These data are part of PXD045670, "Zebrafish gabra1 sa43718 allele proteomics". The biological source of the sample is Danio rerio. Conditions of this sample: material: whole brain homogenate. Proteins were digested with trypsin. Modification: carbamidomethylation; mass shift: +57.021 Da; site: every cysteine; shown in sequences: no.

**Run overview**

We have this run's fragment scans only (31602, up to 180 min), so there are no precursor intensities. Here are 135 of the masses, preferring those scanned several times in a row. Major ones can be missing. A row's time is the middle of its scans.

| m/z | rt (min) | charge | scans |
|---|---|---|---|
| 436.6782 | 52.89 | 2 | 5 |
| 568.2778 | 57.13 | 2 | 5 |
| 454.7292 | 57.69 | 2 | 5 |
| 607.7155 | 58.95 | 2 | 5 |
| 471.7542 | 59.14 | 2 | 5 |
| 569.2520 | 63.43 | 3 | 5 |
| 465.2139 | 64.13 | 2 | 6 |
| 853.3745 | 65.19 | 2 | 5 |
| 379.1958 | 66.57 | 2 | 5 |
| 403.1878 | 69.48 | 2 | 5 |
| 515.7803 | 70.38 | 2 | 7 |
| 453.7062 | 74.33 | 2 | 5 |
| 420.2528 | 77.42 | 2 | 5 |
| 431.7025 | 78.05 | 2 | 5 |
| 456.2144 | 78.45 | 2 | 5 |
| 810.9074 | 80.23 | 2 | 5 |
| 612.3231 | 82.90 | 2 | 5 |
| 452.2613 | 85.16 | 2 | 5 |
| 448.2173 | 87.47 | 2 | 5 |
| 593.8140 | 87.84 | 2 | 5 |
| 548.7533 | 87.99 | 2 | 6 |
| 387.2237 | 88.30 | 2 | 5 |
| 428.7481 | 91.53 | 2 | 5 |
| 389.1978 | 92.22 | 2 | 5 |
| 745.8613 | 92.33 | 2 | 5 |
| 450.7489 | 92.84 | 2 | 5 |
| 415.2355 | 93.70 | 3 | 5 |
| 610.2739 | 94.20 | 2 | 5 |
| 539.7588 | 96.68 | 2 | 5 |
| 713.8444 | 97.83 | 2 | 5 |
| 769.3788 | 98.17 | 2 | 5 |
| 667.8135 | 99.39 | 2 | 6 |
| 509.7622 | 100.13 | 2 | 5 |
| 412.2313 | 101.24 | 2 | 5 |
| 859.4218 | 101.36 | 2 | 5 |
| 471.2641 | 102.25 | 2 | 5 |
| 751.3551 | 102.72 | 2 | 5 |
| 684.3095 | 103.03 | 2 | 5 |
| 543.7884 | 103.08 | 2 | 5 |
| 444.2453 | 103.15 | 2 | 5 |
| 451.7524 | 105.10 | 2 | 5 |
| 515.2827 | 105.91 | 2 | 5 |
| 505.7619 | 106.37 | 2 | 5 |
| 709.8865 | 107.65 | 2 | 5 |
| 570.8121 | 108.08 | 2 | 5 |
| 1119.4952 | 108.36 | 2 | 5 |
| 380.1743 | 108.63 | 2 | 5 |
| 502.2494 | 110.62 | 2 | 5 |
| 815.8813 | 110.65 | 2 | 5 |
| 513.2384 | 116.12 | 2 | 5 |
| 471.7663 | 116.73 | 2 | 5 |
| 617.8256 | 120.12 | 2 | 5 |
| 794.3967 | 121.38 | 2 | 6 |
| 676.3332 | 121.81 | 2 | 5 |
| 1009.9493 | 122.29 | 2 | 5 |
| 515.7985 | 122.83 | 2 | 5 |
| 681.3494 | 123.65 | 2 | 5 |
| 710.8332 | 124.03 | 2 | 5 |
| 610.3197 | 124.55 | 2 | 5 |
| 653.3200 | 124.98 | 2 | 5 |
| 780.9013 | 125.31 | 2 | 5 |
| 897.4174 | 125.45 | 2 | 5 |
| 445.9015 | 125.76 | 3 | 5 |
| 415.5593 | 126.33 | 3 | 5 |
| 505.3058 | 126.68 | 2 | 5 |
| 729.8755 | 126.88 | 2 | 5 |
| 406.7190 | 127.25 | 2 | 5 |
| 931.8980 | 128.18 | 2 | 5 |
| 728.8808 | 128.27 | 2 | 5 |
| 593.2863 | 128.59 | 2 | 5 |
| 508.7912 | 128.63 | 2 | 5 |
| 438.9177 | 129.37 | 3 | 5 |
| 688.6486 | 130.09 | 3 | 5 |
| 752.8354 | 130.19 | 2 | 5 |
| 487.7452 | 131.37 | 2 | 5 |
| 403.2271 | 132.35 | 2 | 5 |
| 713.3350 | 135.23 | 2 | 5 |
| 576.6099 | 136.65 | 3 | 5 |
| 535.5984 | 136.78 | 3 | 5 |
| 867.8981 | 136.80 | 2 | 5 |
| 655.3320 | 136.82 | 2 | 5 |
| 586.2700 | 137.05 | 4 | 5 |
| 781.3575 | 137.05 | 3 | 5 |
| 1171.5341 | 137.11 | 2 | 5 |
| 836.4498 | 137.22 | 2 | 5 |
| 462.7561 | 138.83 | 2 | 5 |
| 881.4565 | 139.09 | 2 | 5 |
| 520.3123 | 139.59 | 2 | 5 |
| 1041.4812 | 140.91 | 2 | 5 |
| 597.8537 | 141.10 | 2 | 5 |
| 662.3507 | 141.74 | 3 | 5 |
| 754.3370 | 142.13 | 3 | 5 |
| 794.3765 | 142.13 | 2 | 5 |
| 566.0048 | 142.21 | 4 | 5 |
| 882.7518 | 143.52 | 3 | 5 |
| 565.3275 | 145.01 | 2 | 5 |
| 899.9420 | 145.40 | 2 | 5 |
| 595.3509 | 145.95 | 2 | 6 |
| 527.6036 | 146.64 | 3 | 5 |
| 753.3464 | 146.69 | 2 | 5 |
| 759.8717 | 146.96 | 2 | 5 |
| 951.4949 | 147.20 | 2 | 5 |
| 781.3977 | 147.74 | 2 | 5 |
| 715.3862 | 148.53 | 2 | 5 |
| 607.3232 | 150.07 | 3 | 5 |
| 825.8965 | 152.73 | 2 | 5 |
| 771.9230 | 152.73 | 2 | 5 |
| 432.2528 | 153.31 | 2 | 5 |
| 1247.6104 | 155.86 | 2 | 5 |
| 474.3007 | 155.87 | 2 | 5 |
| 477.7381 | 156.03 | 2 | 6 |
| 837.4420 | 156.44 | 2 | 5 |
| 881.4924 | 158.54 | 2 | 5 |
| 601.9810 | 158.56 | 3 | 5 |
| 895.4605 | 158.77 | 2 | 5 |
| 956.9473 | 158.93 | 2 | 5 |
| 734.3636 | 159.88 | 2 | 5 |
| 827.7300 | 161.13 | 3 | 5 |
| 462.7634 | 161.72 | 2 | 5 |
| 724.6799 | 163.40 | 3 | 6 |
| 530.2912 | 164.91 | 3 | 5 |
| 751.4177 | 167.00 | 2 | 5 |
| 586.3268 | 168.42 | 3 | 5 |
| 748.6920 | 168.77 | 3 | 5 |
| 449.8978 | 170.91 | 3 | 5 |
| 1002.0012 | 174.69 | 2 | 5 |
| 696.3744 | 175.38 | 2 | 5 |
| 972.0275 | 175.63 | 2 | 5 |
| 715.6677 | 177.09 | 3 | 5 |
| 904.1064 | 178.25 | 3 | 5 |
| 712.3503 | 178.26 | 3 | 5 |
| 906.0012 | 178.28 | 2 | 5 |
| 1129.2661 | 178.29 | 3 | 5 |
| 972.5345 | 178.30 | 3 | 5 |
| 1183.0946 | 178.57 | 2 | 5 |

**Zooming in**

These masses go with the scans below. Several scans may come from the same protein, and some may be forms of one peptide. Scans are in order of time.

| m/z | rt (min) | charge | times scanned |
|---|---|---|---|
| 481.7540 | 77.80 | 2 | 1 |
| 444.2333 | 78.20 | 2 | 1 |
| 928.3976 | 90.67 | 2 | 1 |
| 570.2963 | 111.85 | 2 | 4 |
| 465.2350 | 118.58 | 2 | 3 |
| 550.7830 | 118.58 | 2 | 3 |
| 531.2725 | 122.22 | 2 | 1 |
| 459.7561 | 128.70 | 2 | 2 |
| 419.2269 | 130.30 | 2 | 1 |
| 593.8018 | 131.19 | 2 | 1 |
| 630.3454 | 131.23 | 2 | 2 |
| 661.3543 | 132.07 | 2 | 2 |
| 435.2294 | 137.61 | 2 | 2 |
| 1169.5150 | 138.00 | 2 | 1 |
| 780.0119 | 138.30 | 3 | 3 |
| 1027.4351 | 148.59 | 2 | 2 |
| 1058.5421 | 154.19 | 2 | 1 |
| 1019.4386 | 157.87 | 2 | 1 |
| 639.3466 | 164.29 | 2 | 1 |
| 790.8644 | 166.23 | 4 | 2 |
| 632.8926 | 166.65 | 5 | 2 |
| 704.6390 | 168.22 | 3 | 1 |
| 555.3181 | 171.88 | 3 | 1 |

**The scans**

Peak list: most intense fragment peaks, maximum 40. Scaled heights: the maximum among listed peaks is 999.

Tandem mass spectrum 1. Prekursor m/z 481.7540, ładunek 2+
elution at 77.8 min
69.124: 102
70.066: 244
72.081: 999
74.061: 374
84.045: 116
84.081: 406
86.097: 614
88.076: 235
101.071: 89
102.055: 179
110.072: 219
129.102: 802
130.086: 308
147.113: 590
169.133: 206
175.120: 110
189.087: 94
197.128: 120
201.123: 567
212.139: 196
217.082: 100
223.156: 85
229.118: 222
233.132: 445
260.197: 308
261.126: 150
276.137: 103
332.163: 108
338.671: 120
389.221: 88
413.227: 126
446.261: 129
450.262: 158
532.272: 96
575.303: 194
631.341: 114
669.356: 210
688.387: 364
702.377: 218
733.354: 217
Interpretation: M[Oxidation]LAVEQQK, near certain
Marked peaks: {"V immonium": 72.081, "y1-H2O+": 129.102, "L/I immonium": 86.097, "y1+": 147.113, "a2+": 233.132, "K-NH3 immonium": 84.081, "y1-NH3+": 130.086, "y6+": 702.377, "E immonium": 102.055, "b2+": 261.126, "b2-CH4SO+": 197.128, "E-H2O immonium": 84.045, "y5+": 631.341, "b3+": 332.163, "y4+": 532.272, "Q immonium": 101.071}
Looks chimeric with: M[Oxidation]KLEGELK (2+, m/z 482.26): y2+ 260.197, b2+ 276.137, b3+ 389.221, y4+ 446.261, y5+ 575.303, y6+ 688.387

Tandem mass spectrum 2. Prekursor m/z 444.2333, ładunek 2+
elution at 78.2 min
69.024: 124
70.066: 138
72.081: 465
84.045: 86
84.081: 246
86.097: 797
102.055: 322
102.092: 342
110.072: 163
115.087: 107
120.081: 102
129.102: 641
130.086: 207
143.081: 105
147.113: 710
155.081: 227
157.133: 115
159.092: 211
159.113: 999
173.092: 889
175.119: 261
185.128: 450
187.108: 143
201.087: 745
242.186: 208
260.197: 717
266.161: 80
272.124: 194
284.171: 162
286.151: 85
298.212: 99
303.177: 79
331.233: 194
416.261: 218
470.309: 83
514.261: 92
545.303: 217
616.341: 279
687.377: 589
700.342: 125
Interpretation: AEAAELQR, near certain
Marked peaks: {"a2+": 173.092, "L/I immonium": 86.097, "b2+": 201.087, "y6+": 687.377, "E immonium": 102.055, "y5+": 616.341, "y1+": 175.119, "y3+": 416.261, "y4+": 545.303, "b3+": 272.124, "E-H2O immonium": 84.045, "y2-NH3+": 286.151, "y2+": 303.177}

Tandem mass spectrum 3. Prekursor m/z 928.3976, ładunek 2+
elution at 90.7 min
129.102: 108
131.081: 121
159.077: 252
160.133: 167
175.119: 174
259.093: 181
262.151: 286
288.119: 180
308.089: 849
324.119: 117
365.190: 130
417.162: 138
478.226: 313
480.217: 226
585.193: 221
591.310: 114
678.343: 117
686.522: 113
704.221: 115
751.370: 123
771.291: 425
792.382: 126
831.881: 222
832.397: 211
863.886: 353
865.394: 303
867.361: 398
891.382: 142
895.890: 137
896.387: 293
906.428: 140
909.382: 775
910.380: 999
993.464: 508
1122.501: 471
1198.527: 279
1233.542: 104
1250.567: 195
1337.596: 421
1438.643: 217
Interpretation: SAEETSQESNNSLSESR with an M+1 precursor, very likely
Marked peaks: {"y9+": 993.464, "y10+": 1122.501, "y12+": 1337.596, "y4+": 478.226, "y2+": 262.151, "b2+": 159.077, "y13+": 1438.643, "y11+": 1250.567, "b3+": 288.119, "y1+": 175.119, "y8+": 906.428, "b4+": 417.162, "y7+": 792.382, "a2+": 131.081, "y6+": 678.343, "y5+": 591.310, "y11-NH3+": 1233.542}

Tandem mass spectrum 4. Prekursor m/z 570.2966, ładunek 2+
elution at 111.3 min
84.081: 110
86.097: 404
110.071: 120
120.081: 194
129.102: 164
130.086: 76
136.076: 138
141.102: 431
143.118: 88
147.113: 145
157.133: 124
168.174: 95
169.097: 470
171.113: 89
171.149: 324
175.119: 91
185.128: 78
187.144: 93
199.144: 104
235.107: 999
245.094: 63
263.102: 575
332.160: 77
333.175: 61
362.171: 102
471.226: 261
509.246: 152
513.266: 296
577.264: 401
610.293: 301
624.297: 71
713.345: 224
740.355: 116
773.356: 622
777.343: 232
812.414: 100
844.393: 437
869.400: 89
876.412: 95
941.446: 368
Interpretation: VVPAYTGNYR, near certain
Marked peaks: {"y6+": 773.356, "y7+": 844.393, "y8+": 941.446, "a2+": 171.149, "y5+": 610.293, "y8++": 471.226, "y4+": 509.246, "Y immonium": 136.076, "b2+": 199.144, "y1+": 175.119, "PAY internal": 332.160}

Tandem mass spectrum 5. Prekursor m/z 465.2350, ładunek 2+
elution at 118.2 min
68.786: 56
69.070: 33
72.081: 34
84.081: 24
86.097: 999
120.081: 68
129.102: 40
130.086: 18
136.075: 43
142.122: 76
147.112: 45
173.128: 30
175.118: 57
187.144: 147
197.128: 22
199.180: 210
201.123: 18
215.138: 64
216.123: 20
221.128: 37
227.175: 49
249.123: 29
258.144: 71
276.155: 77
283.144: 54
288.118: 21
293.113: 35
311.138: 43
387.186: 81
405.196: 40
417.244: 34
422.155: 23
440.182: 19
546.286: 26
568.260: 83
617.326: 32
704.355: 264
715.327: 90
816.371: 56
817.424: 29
Interpretation: ITFYEEK, near certain
Marked peaks: {"L/I immonium": 86.097, "a2+": 187.144, "y5+": 715.327, "y4+": 568.260, "y3-H2O+": 387.186, "y2+": 276.155, "y2-H2O+": 258.144, "F immonium": 120.081, "b2+": 215.138, "y6+": 816.371, "FY-CO internal": 283.144, "y1+": 147.112, "Y immonium": 136.075, "FY internal": 311.138, "y1-H2O+": 129.102, "y3+": 405.196, "TF-CO internal": 221.128, "YE internal": 293.113, "TF internal": 249.123, "K-NH3 immonium": 84.081, "YEE internal": 422.155, "b2-H2O+": 197.128, "FYE internal": 440.182, "y1-NH3+": 130.086}
Looks chimeric with: LLSAEIER (2+, m/z 465.77): y1+ 175.118, b2+ 227.175, y3+ 417.244, y4+ 546.286, y5+ 617.326, y6+ 704.355

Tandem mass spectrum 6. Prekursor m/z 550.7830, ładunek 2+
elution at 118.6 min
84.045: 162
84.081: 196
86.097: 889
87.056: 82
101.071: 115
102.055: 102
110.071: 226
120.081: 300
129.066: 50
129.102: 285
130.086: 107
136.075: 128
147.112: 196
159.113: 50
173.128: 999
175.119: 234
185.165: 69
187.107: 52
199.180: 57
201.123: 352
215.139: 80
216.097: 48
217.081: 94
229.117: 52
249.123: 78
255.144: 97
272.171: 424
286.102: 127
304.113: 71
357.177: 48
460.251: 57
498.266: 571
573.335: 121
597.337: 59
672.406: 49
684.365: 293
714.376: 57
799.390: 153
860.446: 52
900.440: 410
Interpretation: SITDSVPEPR, near certain
Marked peaks: {"a2+": 173.128, "L/I immonium": 86.097, "y4+": 498.266, "y2+": 272.171, "y8+": 900.440, "b2+": 201.123, "y6+": 684.365, "y1+": 175.119, "E-H2O immonium": 84.045, "y7+": 799.390, "TDS-H2O internal": 286.102, "E immonium": 102.055, "y2-NH3+": 255.144, "TD internal": 217.081, "IT internal": 215.139, "TDS internal": 304.113, "y5+": 597.337, "SV internal": 187.107, "SV-CO internal": 159.113}

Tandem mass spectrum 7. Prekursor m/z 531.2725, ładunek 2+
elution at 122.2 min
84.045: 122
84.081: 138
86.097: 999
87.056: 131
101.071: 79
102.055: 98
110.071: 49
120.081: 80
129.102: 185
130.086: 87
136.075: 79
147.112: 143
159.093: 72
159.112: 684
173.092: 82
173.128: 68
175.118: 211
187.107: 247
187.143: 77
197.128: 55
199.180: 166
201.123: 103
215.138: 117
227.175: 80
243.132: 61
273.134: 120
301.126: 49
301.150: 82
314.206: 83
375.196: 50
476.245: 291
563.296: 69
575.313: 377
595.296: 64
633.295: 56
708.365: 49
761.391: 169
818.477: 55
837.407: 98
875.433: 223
Interpretation: SVNWVTAER, near certain
Marked peaks: {"a2+": 159.112, "y5+": 575.313, "y4+": 476.245, "b2+": 187.107, "y7+": 875.433, "y1+": 175.118, "y6+": 761.391, "N immonium": 87.056, "E-H2O immonium": 84.045, "E immonium": 102.055, "b3+": 301.150, "W immonium": 159.093, "y3+": 375.196}

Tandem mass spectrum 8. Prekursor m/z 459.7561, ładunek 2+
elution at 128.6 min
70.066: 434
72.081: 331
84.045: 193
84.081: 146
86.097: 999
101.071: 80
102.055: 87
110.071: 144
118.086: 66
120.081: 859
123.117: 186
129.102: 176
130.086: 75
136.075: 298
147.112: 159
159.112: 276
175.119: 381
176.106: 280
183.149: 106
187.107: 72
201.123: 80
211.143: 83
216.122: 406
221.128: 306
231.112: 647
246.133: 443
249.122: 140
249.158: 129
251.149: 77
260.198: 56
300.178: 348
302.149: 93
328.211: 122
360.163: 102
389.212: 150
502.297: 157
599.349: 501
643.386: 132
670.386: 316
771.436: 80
Interpretation: FTAPLVDR, near certain
Marked peaks: {"L/I immonium": 86.097, "F immonium": 120.081, "b2-H2O+": 231.112, "y5+": 599.349, "P immonium": 70.066, "y1+": 175.119, "y5++": 300.178, "V immonium": 72.081, "y6+": 670.386, "a2+": 221.128, "y4+": 502.297, "y3+": 389.212, "b2+": 249.122, "PL-CO internal": 183.149, "b3-H2O+": 302.149, "PL internal": 211.143, "y7+": 771.436}

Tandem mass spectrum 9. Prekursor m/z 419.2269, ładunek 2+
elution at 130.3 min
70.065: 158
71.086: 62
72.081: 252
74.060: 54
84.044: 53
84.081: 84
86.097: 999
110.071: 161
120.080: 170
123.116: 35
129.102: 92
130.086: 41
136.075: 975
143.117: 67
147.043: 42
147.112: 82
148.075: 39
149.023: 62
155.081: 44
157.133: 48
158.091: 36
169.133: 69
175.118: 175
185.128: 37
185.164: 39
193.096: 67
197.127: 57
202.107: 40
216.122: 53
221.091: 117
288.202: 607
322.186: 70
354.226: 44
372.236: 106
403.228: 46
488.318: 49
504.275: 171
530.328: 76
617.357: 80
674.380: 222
Interpretation: YGITDLR, near certain
Marked peaks: {"L/I immonium": 86.097, "Y immonium": 136.075, "y2+": 288.202, "y6+": 674.380, "y1+": 175.118, "y4+": 504.275, "b2+": 221.091, "y5+": 617.357, "a2+": 193.096, "T immonium": 74.060, "y3+": 403.228, "y1-NH3+": 158.091}

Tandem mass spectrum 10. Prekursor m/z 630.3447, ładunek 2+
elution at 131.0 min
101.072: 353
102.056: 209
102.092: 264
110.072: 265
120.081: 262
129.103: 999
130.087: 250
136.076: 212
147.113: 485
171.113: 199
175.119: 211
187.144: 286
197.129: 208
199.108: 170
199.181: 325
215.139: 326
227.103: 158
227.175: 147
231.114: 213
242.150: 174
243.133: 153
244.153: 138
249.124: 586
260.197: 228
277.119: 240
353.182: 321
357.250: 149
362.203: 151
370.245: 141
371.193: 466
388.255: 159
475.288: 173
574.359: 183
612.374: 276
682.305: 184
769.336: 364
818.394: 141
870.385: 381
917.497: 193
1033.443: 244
Interpretation: LTQDDIVLNTK, near certain
Marked peaks: {"y1-H2O+": 129.103, "y1+": 147.113, "Q immonium": 101.072, "b2+": 215.139, "a2+": 187.144, "y1-NH3+": 130.087, "b2-H2O+": 197.129, "y8+": 917.497, "y5+": 574.359, "y4+": 475.288, "y3+": 362.203}

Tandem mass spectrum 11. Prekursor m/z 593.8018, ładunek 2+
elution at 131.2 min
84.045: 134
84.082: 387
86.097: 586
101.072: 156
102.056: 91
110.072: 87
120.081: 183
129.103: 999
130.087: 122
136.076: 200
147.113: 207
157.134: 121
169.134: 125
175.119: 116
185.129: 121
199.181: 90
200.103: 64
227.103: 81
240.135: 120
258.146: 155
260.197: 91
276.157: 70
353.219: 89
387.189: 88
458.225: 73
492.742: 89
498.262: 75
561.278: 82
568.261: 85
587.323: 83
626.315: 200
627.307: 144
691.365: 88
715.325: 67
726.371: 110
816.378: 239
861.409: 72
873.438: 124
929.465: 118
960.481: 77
Against scan 5, the neutral mass is about 257.13 Da heavier. The peaks in common include scan 5's y1+, y2+, y4+, y5+ and y6+.
Interpretation: [Acetyl]-SKITFYEEK, near certain
Marked peaks: {"y1-H2O+": 129.103, "L/I immonium": 86.097, "K-NH3 immonium": 84.082, "y6+": 816.378, "y1+": 147.113, "Y immonium": 136.076, "F immonium": 120.081, "b2+": 258.146, "E-H2O immonium": 84.045, "y1-NH3+": 130.087, "b2-H2O+": 240.135, "y7+": 929.465, "a1+": 102.056, "b3-H2O+": 353.219, "y3-H2O+": 387.189, "y4+": 568.261, "y2+": 276.157, "y5+": 715.325}

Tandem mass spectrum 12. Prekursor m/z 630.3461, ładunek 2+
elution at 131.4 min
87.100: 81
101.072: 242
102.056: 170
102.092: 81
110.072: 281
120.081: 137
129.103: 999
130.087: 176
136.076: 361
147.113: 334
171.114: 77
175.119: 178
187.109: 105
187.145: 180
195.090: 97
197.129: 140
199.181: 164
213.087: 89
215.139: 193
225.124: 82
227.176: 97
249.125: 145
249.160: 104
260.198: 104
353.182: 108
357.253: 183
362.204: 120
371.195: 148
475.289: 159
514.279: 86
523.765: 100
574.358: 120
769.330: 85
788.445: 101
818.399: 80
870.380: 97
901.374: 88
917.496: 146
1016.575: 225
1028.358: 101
Same precursor as scan 10 and at about the same time. Recurring here: scan 10's b2+, y1+, y3+, y4+, y5+ and y8+.
Interpretation: LTQDDIVLNTK, near certain
Marked peaks: {"y1-H2O+": 129.103, "y1+": 147.113, "Q immonium": 101.072, "b2+": 215.139, "a2+": 187.145, "y1-NH3+": 130.087, "y4+": 475.289, "y8+": 917.496, "b2-H2O+": 197.129, "y3+": 362.204, "y5+": 574.358, "y9-H2O++": 514.279}

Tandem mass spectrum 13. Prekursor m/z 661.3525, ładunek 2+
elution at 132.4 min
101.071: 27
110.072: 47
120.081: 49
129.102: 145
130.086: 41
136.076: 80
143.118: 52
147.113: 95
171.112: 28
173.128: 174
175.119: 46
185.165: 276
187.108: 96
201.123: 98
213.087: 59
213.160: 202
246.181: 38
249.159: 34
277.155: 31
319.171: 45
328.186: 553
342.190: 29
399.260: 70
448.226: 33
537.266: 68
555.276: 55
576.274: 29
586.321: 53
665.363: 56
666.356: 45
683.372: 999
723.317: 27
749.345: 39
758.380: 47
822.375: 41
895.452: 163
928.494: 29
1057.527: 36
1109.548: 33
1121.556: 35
Interpretation: IVDVPDPPENVK, near certain
Marked peaks: {"y6+": 683.372, "b3+": 328.186, "a2+": 185.165, "b2+": 213.160, "y8+": 895.452, "y1-H2O+": 129.102, "y1+": 147.113, "PPENV internal": 537.266, "PD internal": 213.087, "y6-H2O+": 665.363, "y10++": 555.276, "y5+": 586.321, "y1-NH3+": 130.086, "y2+": 246.181, "y10+": 1109.548, "y8++": 448.226, "y6++": 342.190}

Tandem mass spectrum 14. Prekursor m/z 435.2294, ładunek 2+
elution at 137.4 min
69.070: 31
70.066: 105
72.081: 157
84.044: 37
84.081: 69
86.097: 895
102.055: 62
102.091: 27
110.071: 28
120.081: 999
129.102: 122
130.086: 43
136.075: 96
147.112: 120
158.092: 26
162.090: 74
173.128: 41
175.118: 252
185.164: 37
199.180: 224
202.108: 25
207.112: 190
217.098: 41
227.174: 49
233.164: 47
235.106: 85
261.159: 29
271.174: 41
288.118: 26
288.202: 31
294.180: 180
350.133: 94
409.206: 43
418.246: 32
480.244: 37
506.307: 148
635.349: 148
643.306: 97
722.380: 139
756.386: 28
Interpretation: FSEAFLR, near certain
Marked peaks: {"F immonium": 120.081, "L/I immonium": 86.097, "y1+": 175.118, "a2+": 207.112, "y5+": 635.349, "y4+": 506.307, "y6+": 722.380, "b2+": 235.106, "E immonium": 102.055, "FL-CO internal": 233.164, "b2-H2O+": 217.098, "y2-NH3+": 271.174, "E-H2O immonium": 84.044, "y3-NH3+": 418.246, "y2+": 288.202, "FL internal": 261.159, "y1-NH3+": 158.092, "SEA internal": 288.118}
Looks chimeric with: ILYADFK (2+, m/z 435.24): y1+ 147.112, b2+ 227.174, y2+ 294.180, y3+ 409.206, y4+ 480.244, y5+ 643.306, y6+ 756.386

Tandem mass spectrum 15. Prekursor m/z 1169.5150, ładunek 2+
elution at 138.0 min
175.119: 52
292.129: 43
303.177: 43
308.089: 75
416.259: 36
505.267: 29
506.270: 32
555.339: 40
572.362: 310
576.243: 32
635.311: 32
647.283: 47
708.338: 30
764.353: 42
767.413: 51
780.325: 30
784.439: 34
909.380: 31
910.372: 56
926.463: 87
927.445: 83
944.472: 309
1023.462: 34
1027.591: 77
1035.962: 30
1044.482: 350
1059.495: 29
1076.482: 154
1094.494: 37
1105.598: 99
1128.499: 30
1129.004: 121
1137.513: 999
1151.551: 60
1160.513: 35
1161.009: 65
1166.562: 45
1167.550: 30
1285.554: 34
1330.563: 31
Interpretation: ADFGGQAM[Oxidation]ELNEDCPDLRQR, near certain
Marked peaks: {"p-CH4SO++": 1137.513, "y18-CH4SO++": 1044.482, "y4+": 572.362, "y7+": 944.472, "y18++": 1076.482, "y7-H2O+": 926.463, "y7-NH3+": 927.445, "p-NH3++": 1161.009, "y1+": 175.119, "y6-NH3+": 767.413, "b7+": 647.283, "y2+": 303.177, "y12-NH3++": 764.353, "y4-NH3+": 555.339, "p-H2O++": 1160.513, "y10-NH3+": 1285.554, "y6+": 784.439, "b6+": 576.243, "y11++": 708.338, "y8+": 1059.495}

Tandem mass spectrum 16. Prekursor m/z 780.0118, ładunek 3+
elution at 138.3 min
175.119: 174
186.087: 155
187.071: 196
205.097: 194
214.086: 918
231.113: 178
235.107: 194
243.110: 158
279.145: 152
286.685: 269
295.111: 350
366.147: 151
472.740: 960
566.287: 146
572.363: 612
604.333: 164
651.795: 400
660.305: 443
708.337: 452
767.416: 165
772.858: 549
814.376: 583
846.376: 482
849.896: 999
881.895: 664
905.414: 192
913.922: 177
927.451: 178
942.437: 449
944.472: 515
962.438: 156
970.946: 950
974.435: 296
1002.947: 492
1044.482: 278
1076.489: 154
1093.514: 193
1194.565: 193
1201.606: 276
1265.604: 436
The same neutral mass as scan 15, in a different charge state and at about the same time. Recurring here: scan 15's y1+, y4+, y7+, y11++ and y18++.
Interpretation: ADFGGQAM[Oxidation]ELNEDCPDLRQR, near certain
Marked peaks: {"y14-CH4SO++": 849.896, "y7++": 472.740, "y17-CH4SO++": 970.946, "y14++": 881.895, "y4+": 572.363, "y13-CH4SO++": 814.376, "y12++": 772.858, "y7+": 944.472, "y17++": 1002.947, "y13++": 846.376, "y11++": 708.337, "y16-CH4SO++": 942.437, "y10++": 651.795, "y16++": 974.435, "y18-CH4SO++": 1044.482, "y4++": 286.685, "b2+": 187.071, "FG internal": 205.097, "y7-NH3+": 927.451, "y1+": 175.119, "y6-NH3+": 767.416, "GGQ internal": 243.110, "GQ internal": 186.087, "y18++": 1076.489}

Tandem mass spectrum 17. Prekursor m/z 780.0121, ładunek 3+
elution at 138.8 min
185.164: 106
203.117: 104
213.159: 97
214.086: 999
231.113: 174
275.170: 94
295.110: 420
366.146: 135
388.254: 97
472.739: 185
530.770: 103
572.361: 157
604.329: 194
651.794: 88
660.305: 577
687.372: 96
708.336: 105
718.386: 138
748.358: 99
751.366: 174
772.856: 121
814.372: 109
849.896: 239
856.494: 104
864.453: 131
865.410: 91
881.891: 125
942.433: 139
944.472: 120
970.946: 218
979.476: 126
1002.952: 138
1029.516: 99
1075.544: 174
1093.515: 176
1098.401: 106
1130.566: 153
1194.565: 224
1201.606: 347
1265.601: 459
Same precursor as scan 16 and at about the same time. Shared peaks include scan 16's y4+, y7+, y7++, y10++, y11++, y12++, y14++ and y17++.
Interpretation: ADFGGQAM[Oxidation]ELNEDCPDLRQR, very likely
Marked peaks: {"y14-CH4SO++": 849.896, "y17-CH4SO++": 970.946, "y7++": 472.739, "y4+": 572.361, "y17++": 1002.952, "y14++": 881.891, "y12++": 772.856, "y7+": 944.472, "y11++": 708.336, "y10++": 651.794}
Looks chimeric with: FM[Oxidation]ATNDLM[Oxidation]SELQK (2+, m/z 780.36): y2+ 275.170, b2+ 295.110, b3+ 366.146, y3+ 388.254, y5+ 604.329, y6+ 751.366, y7+ 864.453, y8+ 979.476, y9+ 1093.515, y10+ 1194.565, y11+ 1265.601

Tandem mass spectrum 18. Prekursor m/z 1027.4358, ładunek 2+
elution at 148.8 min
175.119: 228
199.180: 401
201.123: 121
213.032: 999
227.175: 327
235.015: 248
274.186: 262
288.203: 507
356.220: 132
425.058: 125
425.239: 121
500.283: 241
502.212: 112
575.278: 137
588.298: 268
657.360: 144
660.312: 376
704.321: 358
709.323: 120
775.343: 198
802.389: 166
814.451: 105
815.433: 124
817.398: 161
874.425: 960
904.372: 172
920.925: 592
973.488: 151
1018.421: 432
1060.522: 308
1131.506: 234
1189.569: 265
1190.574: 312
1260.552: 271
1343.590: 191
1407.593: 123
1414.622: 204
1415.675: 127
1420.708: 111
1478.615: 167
Against scan 16, this peptide measures about 284.16 Da lighter. The peaks in common include scan 16's y1+. Shifted by that mass: scan 16's y4+ to 288.203 (y2+ here), y7+ to 660.312 (y5+ here).
Interpretation: ADFGGQAM[Oxidation]ELNEDCPDLR, near certain
Marked peaks: {"y2+": 288.203, "y8+": 1018.421, "y5+": 660.312, "y10+": 1260.552, "y4+": 500.283, "y9+": 1131.506, "y1+": 175.119, "y12-CH4SO+": 1414.622, "y6+": 775.343, "y11-CH4SO+": 1343.590, "y7+": 904.372, "y12+": 1478.615, "y11+": 1407.593}

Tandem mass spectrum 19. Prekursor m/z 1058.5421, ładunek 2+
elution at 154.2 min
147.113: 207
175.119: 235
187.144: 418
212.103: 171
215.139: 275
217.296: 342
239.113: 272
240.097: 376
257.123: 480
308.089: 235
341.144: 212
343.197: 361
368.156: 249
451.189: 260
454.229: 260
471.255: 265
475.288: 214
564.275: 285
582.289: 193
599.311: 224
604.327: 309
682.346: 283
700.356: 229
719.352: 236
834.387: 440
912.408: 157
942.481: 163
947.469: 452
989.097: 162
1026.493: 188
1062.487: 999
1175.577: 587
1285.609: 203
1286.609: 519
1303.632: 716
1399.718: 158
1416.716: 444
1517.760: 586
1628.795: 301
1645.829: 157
Interpretation: TLQQQTIQIDIDDEQTVK, near certain
Marked peaks: {"y9+": 1062.487, "y11+": 1303.632, "y10+": 1175.577, "y13+": 1517.760, "y11-NH3+": 1286.609, "QQ internal": 257.123, "y8+": 947.469, "y12+": 1416.716, "y7+": 834.387, "a2+": 187.144, "b3+": 343.197, "y5+": 604.327, "y14-NH3+": 1628.795, "b6-H2O+": 682.346, "b2+": 215.139, "b4+": 471.255, "b4-NH3+": 454.229, "y6+": 719.352, "b6+": 700.356, "b5+": 599.311, "y4+": 475.288, "y1+": 147.113, "y11-H2O+": 1285.609, "b5-NH3+": 582.289, "y16-H2O++": 942.481, "y12-NH3+": 1399.718, "y14+": 1645.829}

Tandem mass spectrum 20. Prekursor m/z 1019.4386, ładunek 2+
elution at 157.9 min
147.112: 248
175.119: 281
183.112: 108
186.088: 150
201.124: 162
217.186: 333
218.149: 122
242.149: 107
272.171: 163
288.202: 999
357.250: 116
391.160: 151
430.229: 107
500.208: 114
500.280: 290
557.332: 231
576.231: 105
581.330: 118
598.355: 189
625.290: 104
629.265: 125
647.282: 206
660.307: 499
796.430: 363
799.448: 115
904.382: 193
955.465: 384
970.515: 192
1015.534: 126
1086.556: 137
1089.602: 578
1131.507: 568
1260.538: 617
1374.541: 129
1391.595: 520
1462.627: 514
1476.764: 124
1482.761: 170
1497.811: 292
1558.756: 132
Relative to scan 18, the neutral mass is about 15.99 Da lighter. Recurring here: that scan's y1+, y2+, y4+, y5+, y7+, y9+ and y10+. Moved by the same mass: scan 18's y11+ to 1391.595, y12+ to 1462.627.
Interpretation: ADFGGQAMELNEDCPDLR, near certain
Marked peaks: {"y2+": 288.202, "y10+": 1260.538, "y9+": 1131.507, "y11+": 1391.595, "y12+": 1462.627, "y5+": 660.307, "y4+": 500.280, "y1+": 175.119, "b7+": 647.282, "y7+": 904.382, "b4+": 391.160, "GQ internal": 186.088, "b7-H2O+": 629.265, "b6+": 576.231}

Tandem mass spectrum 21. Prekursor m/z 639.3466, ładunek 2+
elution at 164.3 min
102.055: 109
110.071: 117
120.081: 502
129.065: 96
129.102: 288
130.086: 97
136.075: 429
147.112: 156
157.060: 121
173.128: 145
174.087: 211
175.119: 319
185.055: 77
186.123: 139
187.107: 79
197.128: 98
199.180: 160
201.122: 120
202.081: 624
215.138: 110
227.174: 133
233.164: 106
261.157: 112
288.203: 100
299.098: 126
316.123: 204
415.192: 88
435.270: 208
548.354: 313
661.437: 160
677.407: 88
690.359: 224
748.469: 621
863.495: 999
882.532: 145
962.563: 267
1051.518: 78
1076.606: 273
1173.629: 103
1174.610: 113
Interpretation: NSNVDSILFIR, near certain
Marked peaks: {"y7+": 863.495, "b2+": 202.081, "y6+": 748.469, "F immonium": 120.081, "y1+": 175.119, "y4+": 548.354, "y9+": 1076.606, "y8+": 962.563, "a2+": 174.087, "y3+": 435.270, "b3+": 316.123, "IL-CO internal": 199.180, "y5+": 661.437, "SI-CO internal": 173.128, "IL internal": 227.174, "b3-NH3+": 299.098, "SI internal": 201.122, "LF internal": 261.157, "LF-CO internal": 233.164, "y2+": 288.203, "b4+": 415.192, "b2-NH3+": 185.055}

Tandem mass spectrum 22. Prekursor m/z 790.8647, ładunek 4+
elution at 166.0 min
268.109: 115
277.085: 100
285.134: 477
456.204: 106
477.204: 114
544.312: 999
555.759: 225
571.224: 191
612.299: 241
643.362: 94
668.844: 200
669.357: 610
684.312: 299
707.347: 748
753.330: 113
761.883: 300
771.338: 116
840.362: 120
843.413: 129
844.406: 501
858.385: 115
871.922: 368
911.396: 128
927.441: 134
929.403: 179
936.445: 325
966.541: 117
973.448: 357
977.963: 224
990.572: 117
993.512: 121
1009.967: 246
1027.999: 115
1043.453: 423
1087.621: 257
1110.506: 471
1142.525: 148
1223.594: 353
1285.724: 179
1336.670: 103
Interpretation: FHNGDISSANVM[Oxidation]EGYWILHEHPNYTGR, near certain
Marked peaks: {"y6+": 707.347, "y7+": 844.406, "b2+": 285.134, "y9+": 1110.506, "b10+": 1043.453, "y14++": 871.922, "y8+": 973.448, "y10+": 1223.594, "y15++": 936.445, "y12++": 761.883, "b6+": 684.312, "y16++": 1009.967, "y10++": 612.299, "y9++": 555.759, "y16-CH4SO++": 977.963, "y11++": 668.844, "b5+": 571.224, "b9+": 929.403, "b11+": 1142.525, "y15-H2O++": 927.441, "y13++": 843.413, "b9-H2O+": 911.396, "b8-H2O+": 840.362, "b7+": 771.338, "b8+": 858.385, "b7-H2O+": 753.330, "b4+": 456.204, "y11+": 1336.670, "M[Oxidation]E internal": 277.085}

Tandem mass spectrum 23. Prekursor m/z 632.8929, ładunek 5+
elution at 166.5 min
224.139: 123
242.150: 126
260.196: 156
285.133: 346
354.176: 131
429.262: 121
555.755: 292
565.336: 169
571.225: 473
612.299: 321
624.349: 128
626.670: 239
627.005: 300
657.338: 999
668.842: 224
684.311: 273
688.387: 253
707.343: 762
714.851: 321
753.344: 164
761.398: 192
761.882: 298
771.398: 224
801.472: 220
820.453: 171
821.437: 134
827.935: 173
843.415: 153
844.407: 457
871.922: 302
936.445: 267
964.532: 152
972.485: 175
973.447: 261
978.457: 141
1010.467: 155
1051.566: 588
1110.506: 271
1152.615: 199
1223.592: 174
The same neutral mass as scan 22, at another charge. Recurring here: that scan's y9++, y10+, y10++, y11++, y12++, y13++, y14++ and y15++.
Interpretation: FHNGDISSANVM[Oxidation]EGYWILHEHPNYTGR, near certain
Marked peaks: {"y6+": 707.343, "b5+": 571.225, "y7+": 844.407, "b2+": 285.133, "y10++": 612.299, "y14++": 871.922, "y12++": 761.882, "y9++": 555.755, "b6+": 684.311, "y9+": 1110.506, "y15++": 936.445, "y8+": 973.447, "y11++": 668.842, "y10+": 1223.592, "y13++": 843.415, "y6++": 354.176}

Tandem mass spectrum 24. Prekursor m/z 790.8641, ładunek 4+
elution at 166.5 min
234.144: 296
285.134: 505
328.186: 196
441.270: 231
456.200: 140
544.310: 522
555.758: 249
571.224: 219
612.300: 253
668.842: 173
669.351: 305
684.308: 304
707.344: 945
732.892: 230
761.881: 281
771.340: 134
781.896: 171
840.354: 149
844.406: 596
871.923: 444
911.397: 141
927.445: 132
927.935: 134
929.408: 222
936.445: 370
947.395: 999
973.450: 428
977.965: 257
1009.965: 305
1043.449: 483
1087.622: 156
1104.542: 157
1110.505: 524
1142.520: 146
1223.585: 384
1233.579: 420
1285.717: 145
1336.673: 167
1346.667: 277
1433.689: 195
Same neutral mass as scan 23, in a different charge state and at about the same time. The peaks in common include that scan's y9+, y9++, y10+, y10++, y11++, y12++, y14++ and y15++.
Interpretation: FHNGDISSANVM[Oxidation]EGYWILHEHPNYTGR, near certain
Marked peaks: {"y6+": 707.344, "y7+": 844.406, "y9+": 1110.505, "b2+": 285.134, "b10+": 1043.449, "y14++": 871.923, "y8+": 973.450, "y10+": 1223.585, "y15++": 936.445, "y16++": 1009.965, "b6+": 684.308, "y12++": 761.881, "y16-CH4SO++": 977.965, "y10++": 612.300, "y9++": 555.758, "b9+": 929.408, "b5+": 571.224, "y11++": 668.842, "y11+": 1336.673, "b8-H2O+": 840.354, "b11+": 1142.520, "b9-H2O+": 911.397, "b4+": 456.200, "b7+": 771.340, "y15-NH3++": 927.935, "y15-H2O++": 927.445}

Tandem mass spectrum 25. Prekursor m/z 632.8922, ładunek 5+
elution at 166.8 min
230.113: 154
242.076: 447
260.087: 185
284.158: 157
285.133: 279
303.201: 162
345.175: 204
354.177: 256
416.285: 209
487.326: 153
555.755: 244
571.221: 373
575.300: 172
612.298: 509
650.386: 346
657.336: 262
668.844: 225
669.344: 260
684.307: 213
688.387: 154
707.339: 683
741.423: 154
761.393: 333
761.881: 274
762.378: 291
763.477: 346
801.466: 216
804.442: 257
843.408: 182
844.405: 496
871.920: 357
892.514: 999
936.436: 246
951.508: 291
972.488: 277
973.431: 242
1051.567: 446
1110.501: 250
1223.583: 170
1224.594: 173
The same neutral mass as scan 24, in a different charge state and at about the same time. The peaks in common include that scan's y9+, y9++, y10+, y10++, y11++, y12++, y14++ and y15++.
Interpretation: FHNGDISSANVM[Oxidation]EGYWILHEHPNYTGR, near certain
Marked peaks: {"y6+": 707.339, "y10++": 612.298, "y7+": 844.405, "b5+": 571.221, "y14++": 871.920, "y12++ iso1": 762.378, "b2+": 285.133, "y12++": 761.881, "y11++ iso1": 669.344, "y6++": 354.177, "y9+": 1110.501, "y15++": 936.436, "y9++": 555.755, "y8+": 973.431, "y11++": 668.844, "b6+": 684.307, "y6-H2O++": 345.175, "y13++": 843.408, "y10+ iso1": 1224.594, "y10+": 1223.583}

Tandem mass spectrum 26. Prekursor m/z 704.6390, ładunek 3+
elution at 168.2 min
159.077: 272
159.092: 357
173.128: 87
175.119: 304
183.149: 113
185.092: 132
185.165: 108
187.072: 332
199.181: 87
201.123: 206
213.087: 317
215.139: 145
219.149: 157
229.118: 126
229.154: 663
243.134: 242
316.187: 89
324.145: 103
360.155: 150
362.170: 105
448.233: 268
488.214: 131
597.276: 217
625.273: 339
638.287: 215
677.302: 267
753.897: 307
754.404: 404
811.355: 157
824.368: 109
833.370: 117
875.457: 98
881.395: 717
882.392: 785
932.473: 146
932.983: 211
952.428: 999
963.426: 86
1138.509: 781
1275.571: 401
Interpretation: GEYPDFQHWAGFNDCIR, near certain
Marked peaks: {"y8+": 952.428, "y7+ iso1": 882.392, "y9+": 1138.509, "y7+": 881.395, "y10+": 1275.571, "W immonium": 159.092, "PDFQH internal": 625.273, "b2+": 187.072, "PD internal": 213.087, "y1+": 175.119, "a2+": 159.077, "y3+": 448.233, "y5+": 677.302, "y10++": 638.287, "PDFQHW internal": 811.355, "PDF internal": 360.155, "PD-CO internal": 185.092, "PDFQ internal": 488.214, "y13++": 833.370, "y6+": 824.368, "HW internal": 324.145, "y15++": 963.426}

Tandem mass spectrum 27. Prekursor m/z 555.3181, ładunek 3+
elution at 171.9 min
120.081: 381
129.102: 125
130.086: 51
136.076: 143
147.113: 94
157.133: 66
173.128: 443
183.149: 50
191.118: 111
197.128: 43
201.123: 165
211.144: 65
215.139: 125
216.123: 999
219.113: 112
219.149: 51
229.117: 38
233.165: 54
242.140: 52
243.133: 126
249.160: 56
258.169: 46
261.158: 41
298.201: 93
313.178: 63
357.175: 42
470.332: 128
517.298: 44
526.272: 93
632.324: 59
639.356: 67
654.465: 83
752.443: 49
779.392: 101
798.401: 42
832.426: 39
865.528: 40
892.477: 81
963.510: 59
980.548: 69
Interpretation: SLLELQDLLLHQNK, near certain
Marked peaks: {"a2+": 173.128, "b2+": 201.123, "y1-H2O+": 129.102, "y1+": 147.113, "y4+": 526.272, "y8+": 980.548, "y5+": 639.356, "y1-NH3+": 130.086, "y6+": 752.443, "LQD internal": 357.175, "y2+": 261.158, "y7+": 865.528}

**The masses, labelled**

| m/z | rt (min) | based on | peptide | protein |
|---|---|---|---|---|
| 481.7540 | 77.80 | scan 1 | M[Oxidation]LAVEQQK | timm8b |
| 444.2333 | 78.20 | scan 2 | AEAAELQR | timm8b |
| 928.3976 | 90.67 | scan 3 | SAEETSQESNNSLSESR with an M+1 precursor | klc2 |
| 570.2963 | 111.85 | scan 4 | VVPAYTGNYR | crygmx |
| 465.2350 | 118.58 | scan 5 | ITFYEEK | crygmx |
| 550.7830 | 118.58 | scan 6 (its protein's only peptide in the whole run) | SITDSVPEPR | gmppb (rests on one peptide) |
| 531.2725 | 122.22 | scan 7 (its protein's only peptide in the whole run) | SVNWVTAER | si:dkey-241l7.3 (rests on one peptide) |
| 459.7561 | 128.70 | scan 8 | FTAPLVDR | mybpc2b |
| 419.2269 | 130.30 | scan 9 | YGITDLR | mybpc2b |
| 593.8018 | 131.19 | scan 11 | [Acetyl]-SKITFYEEK | crygmx |
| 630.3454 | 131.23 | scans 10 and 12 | LTQDDIVLNTK | klc2 |
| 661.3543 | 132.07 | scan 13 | IVDVPDPPENVK | mybpc2b |
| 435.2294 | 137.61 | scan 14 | FSEAFLR | mybpc2b |
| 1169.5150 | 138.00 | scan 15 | ADFGGQAM[Oxidation]ELNEDCPDLRQR | crygmx |
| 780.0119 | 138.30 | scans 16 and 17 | ADFGGQAM[Oxidation]ELNEDCPDLRQR | crygmx |
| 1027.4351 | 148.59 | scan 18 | ADFGGQAM[Oxidation]ELNEDCPDLR | crygmx |
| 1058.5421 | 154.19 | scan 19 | TLQQQTIQIDIDDEQTVK | rad23aa |
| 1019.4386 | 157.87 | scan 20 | ADFGGQAMELNEDCPDLR | crygmx |
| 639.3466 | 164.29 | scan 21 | NSNVDSILFIR | mybpc2b |
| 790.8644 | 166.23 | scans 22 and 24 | FHNGDISSANVM[Oxidation]EGYWILHEHPNYTGR | crygmx |
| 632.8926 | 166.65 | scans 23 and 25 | FHNGDISSANVM[Oxidation]EGYWILHEHPNYTGR | crygmx |
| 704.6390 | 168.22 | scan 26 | GEYPDFQHWAGFNDCIR | crygmx |
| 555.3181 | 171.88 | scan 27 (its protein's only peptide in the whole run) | SLLELQDLLLHQNK | aatf (rests on one peptide) |

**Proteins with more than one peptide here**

- Scans 1 and 2: 2 peptides of Mitochondrial import inner membrane translocase subunit (timm8b, B3DGI9). These scans cover residues 19-34 of its 95 residues.
- Scans 3, 10 and 12: 2 peptides of Kinesin light chain 2 isoform X1 (klc2, A0AC58FZH5). These scans cover residues 15-25 and 585-601 of its 618 residues.
- Scans 4, 5, 11, 15, 16, 17, 18, 20, 22, 23, 24, 25 and 26: 7 peptides of Crygmx protein (crygmx, Q5XTN0). These scans cover residues 2-10, 61-77, 81-90 and 97-143 of its 175 residues.
- Scans 8, 9, 13, 14 and 21: 5 peptides of Myosin-binding protein C, fast-type (mybpc2b, A0A8M1N4T5). These scans cover residues 197-203, 219-225, 600-611, 855-865 and 1015-1022 of its 1111 residues.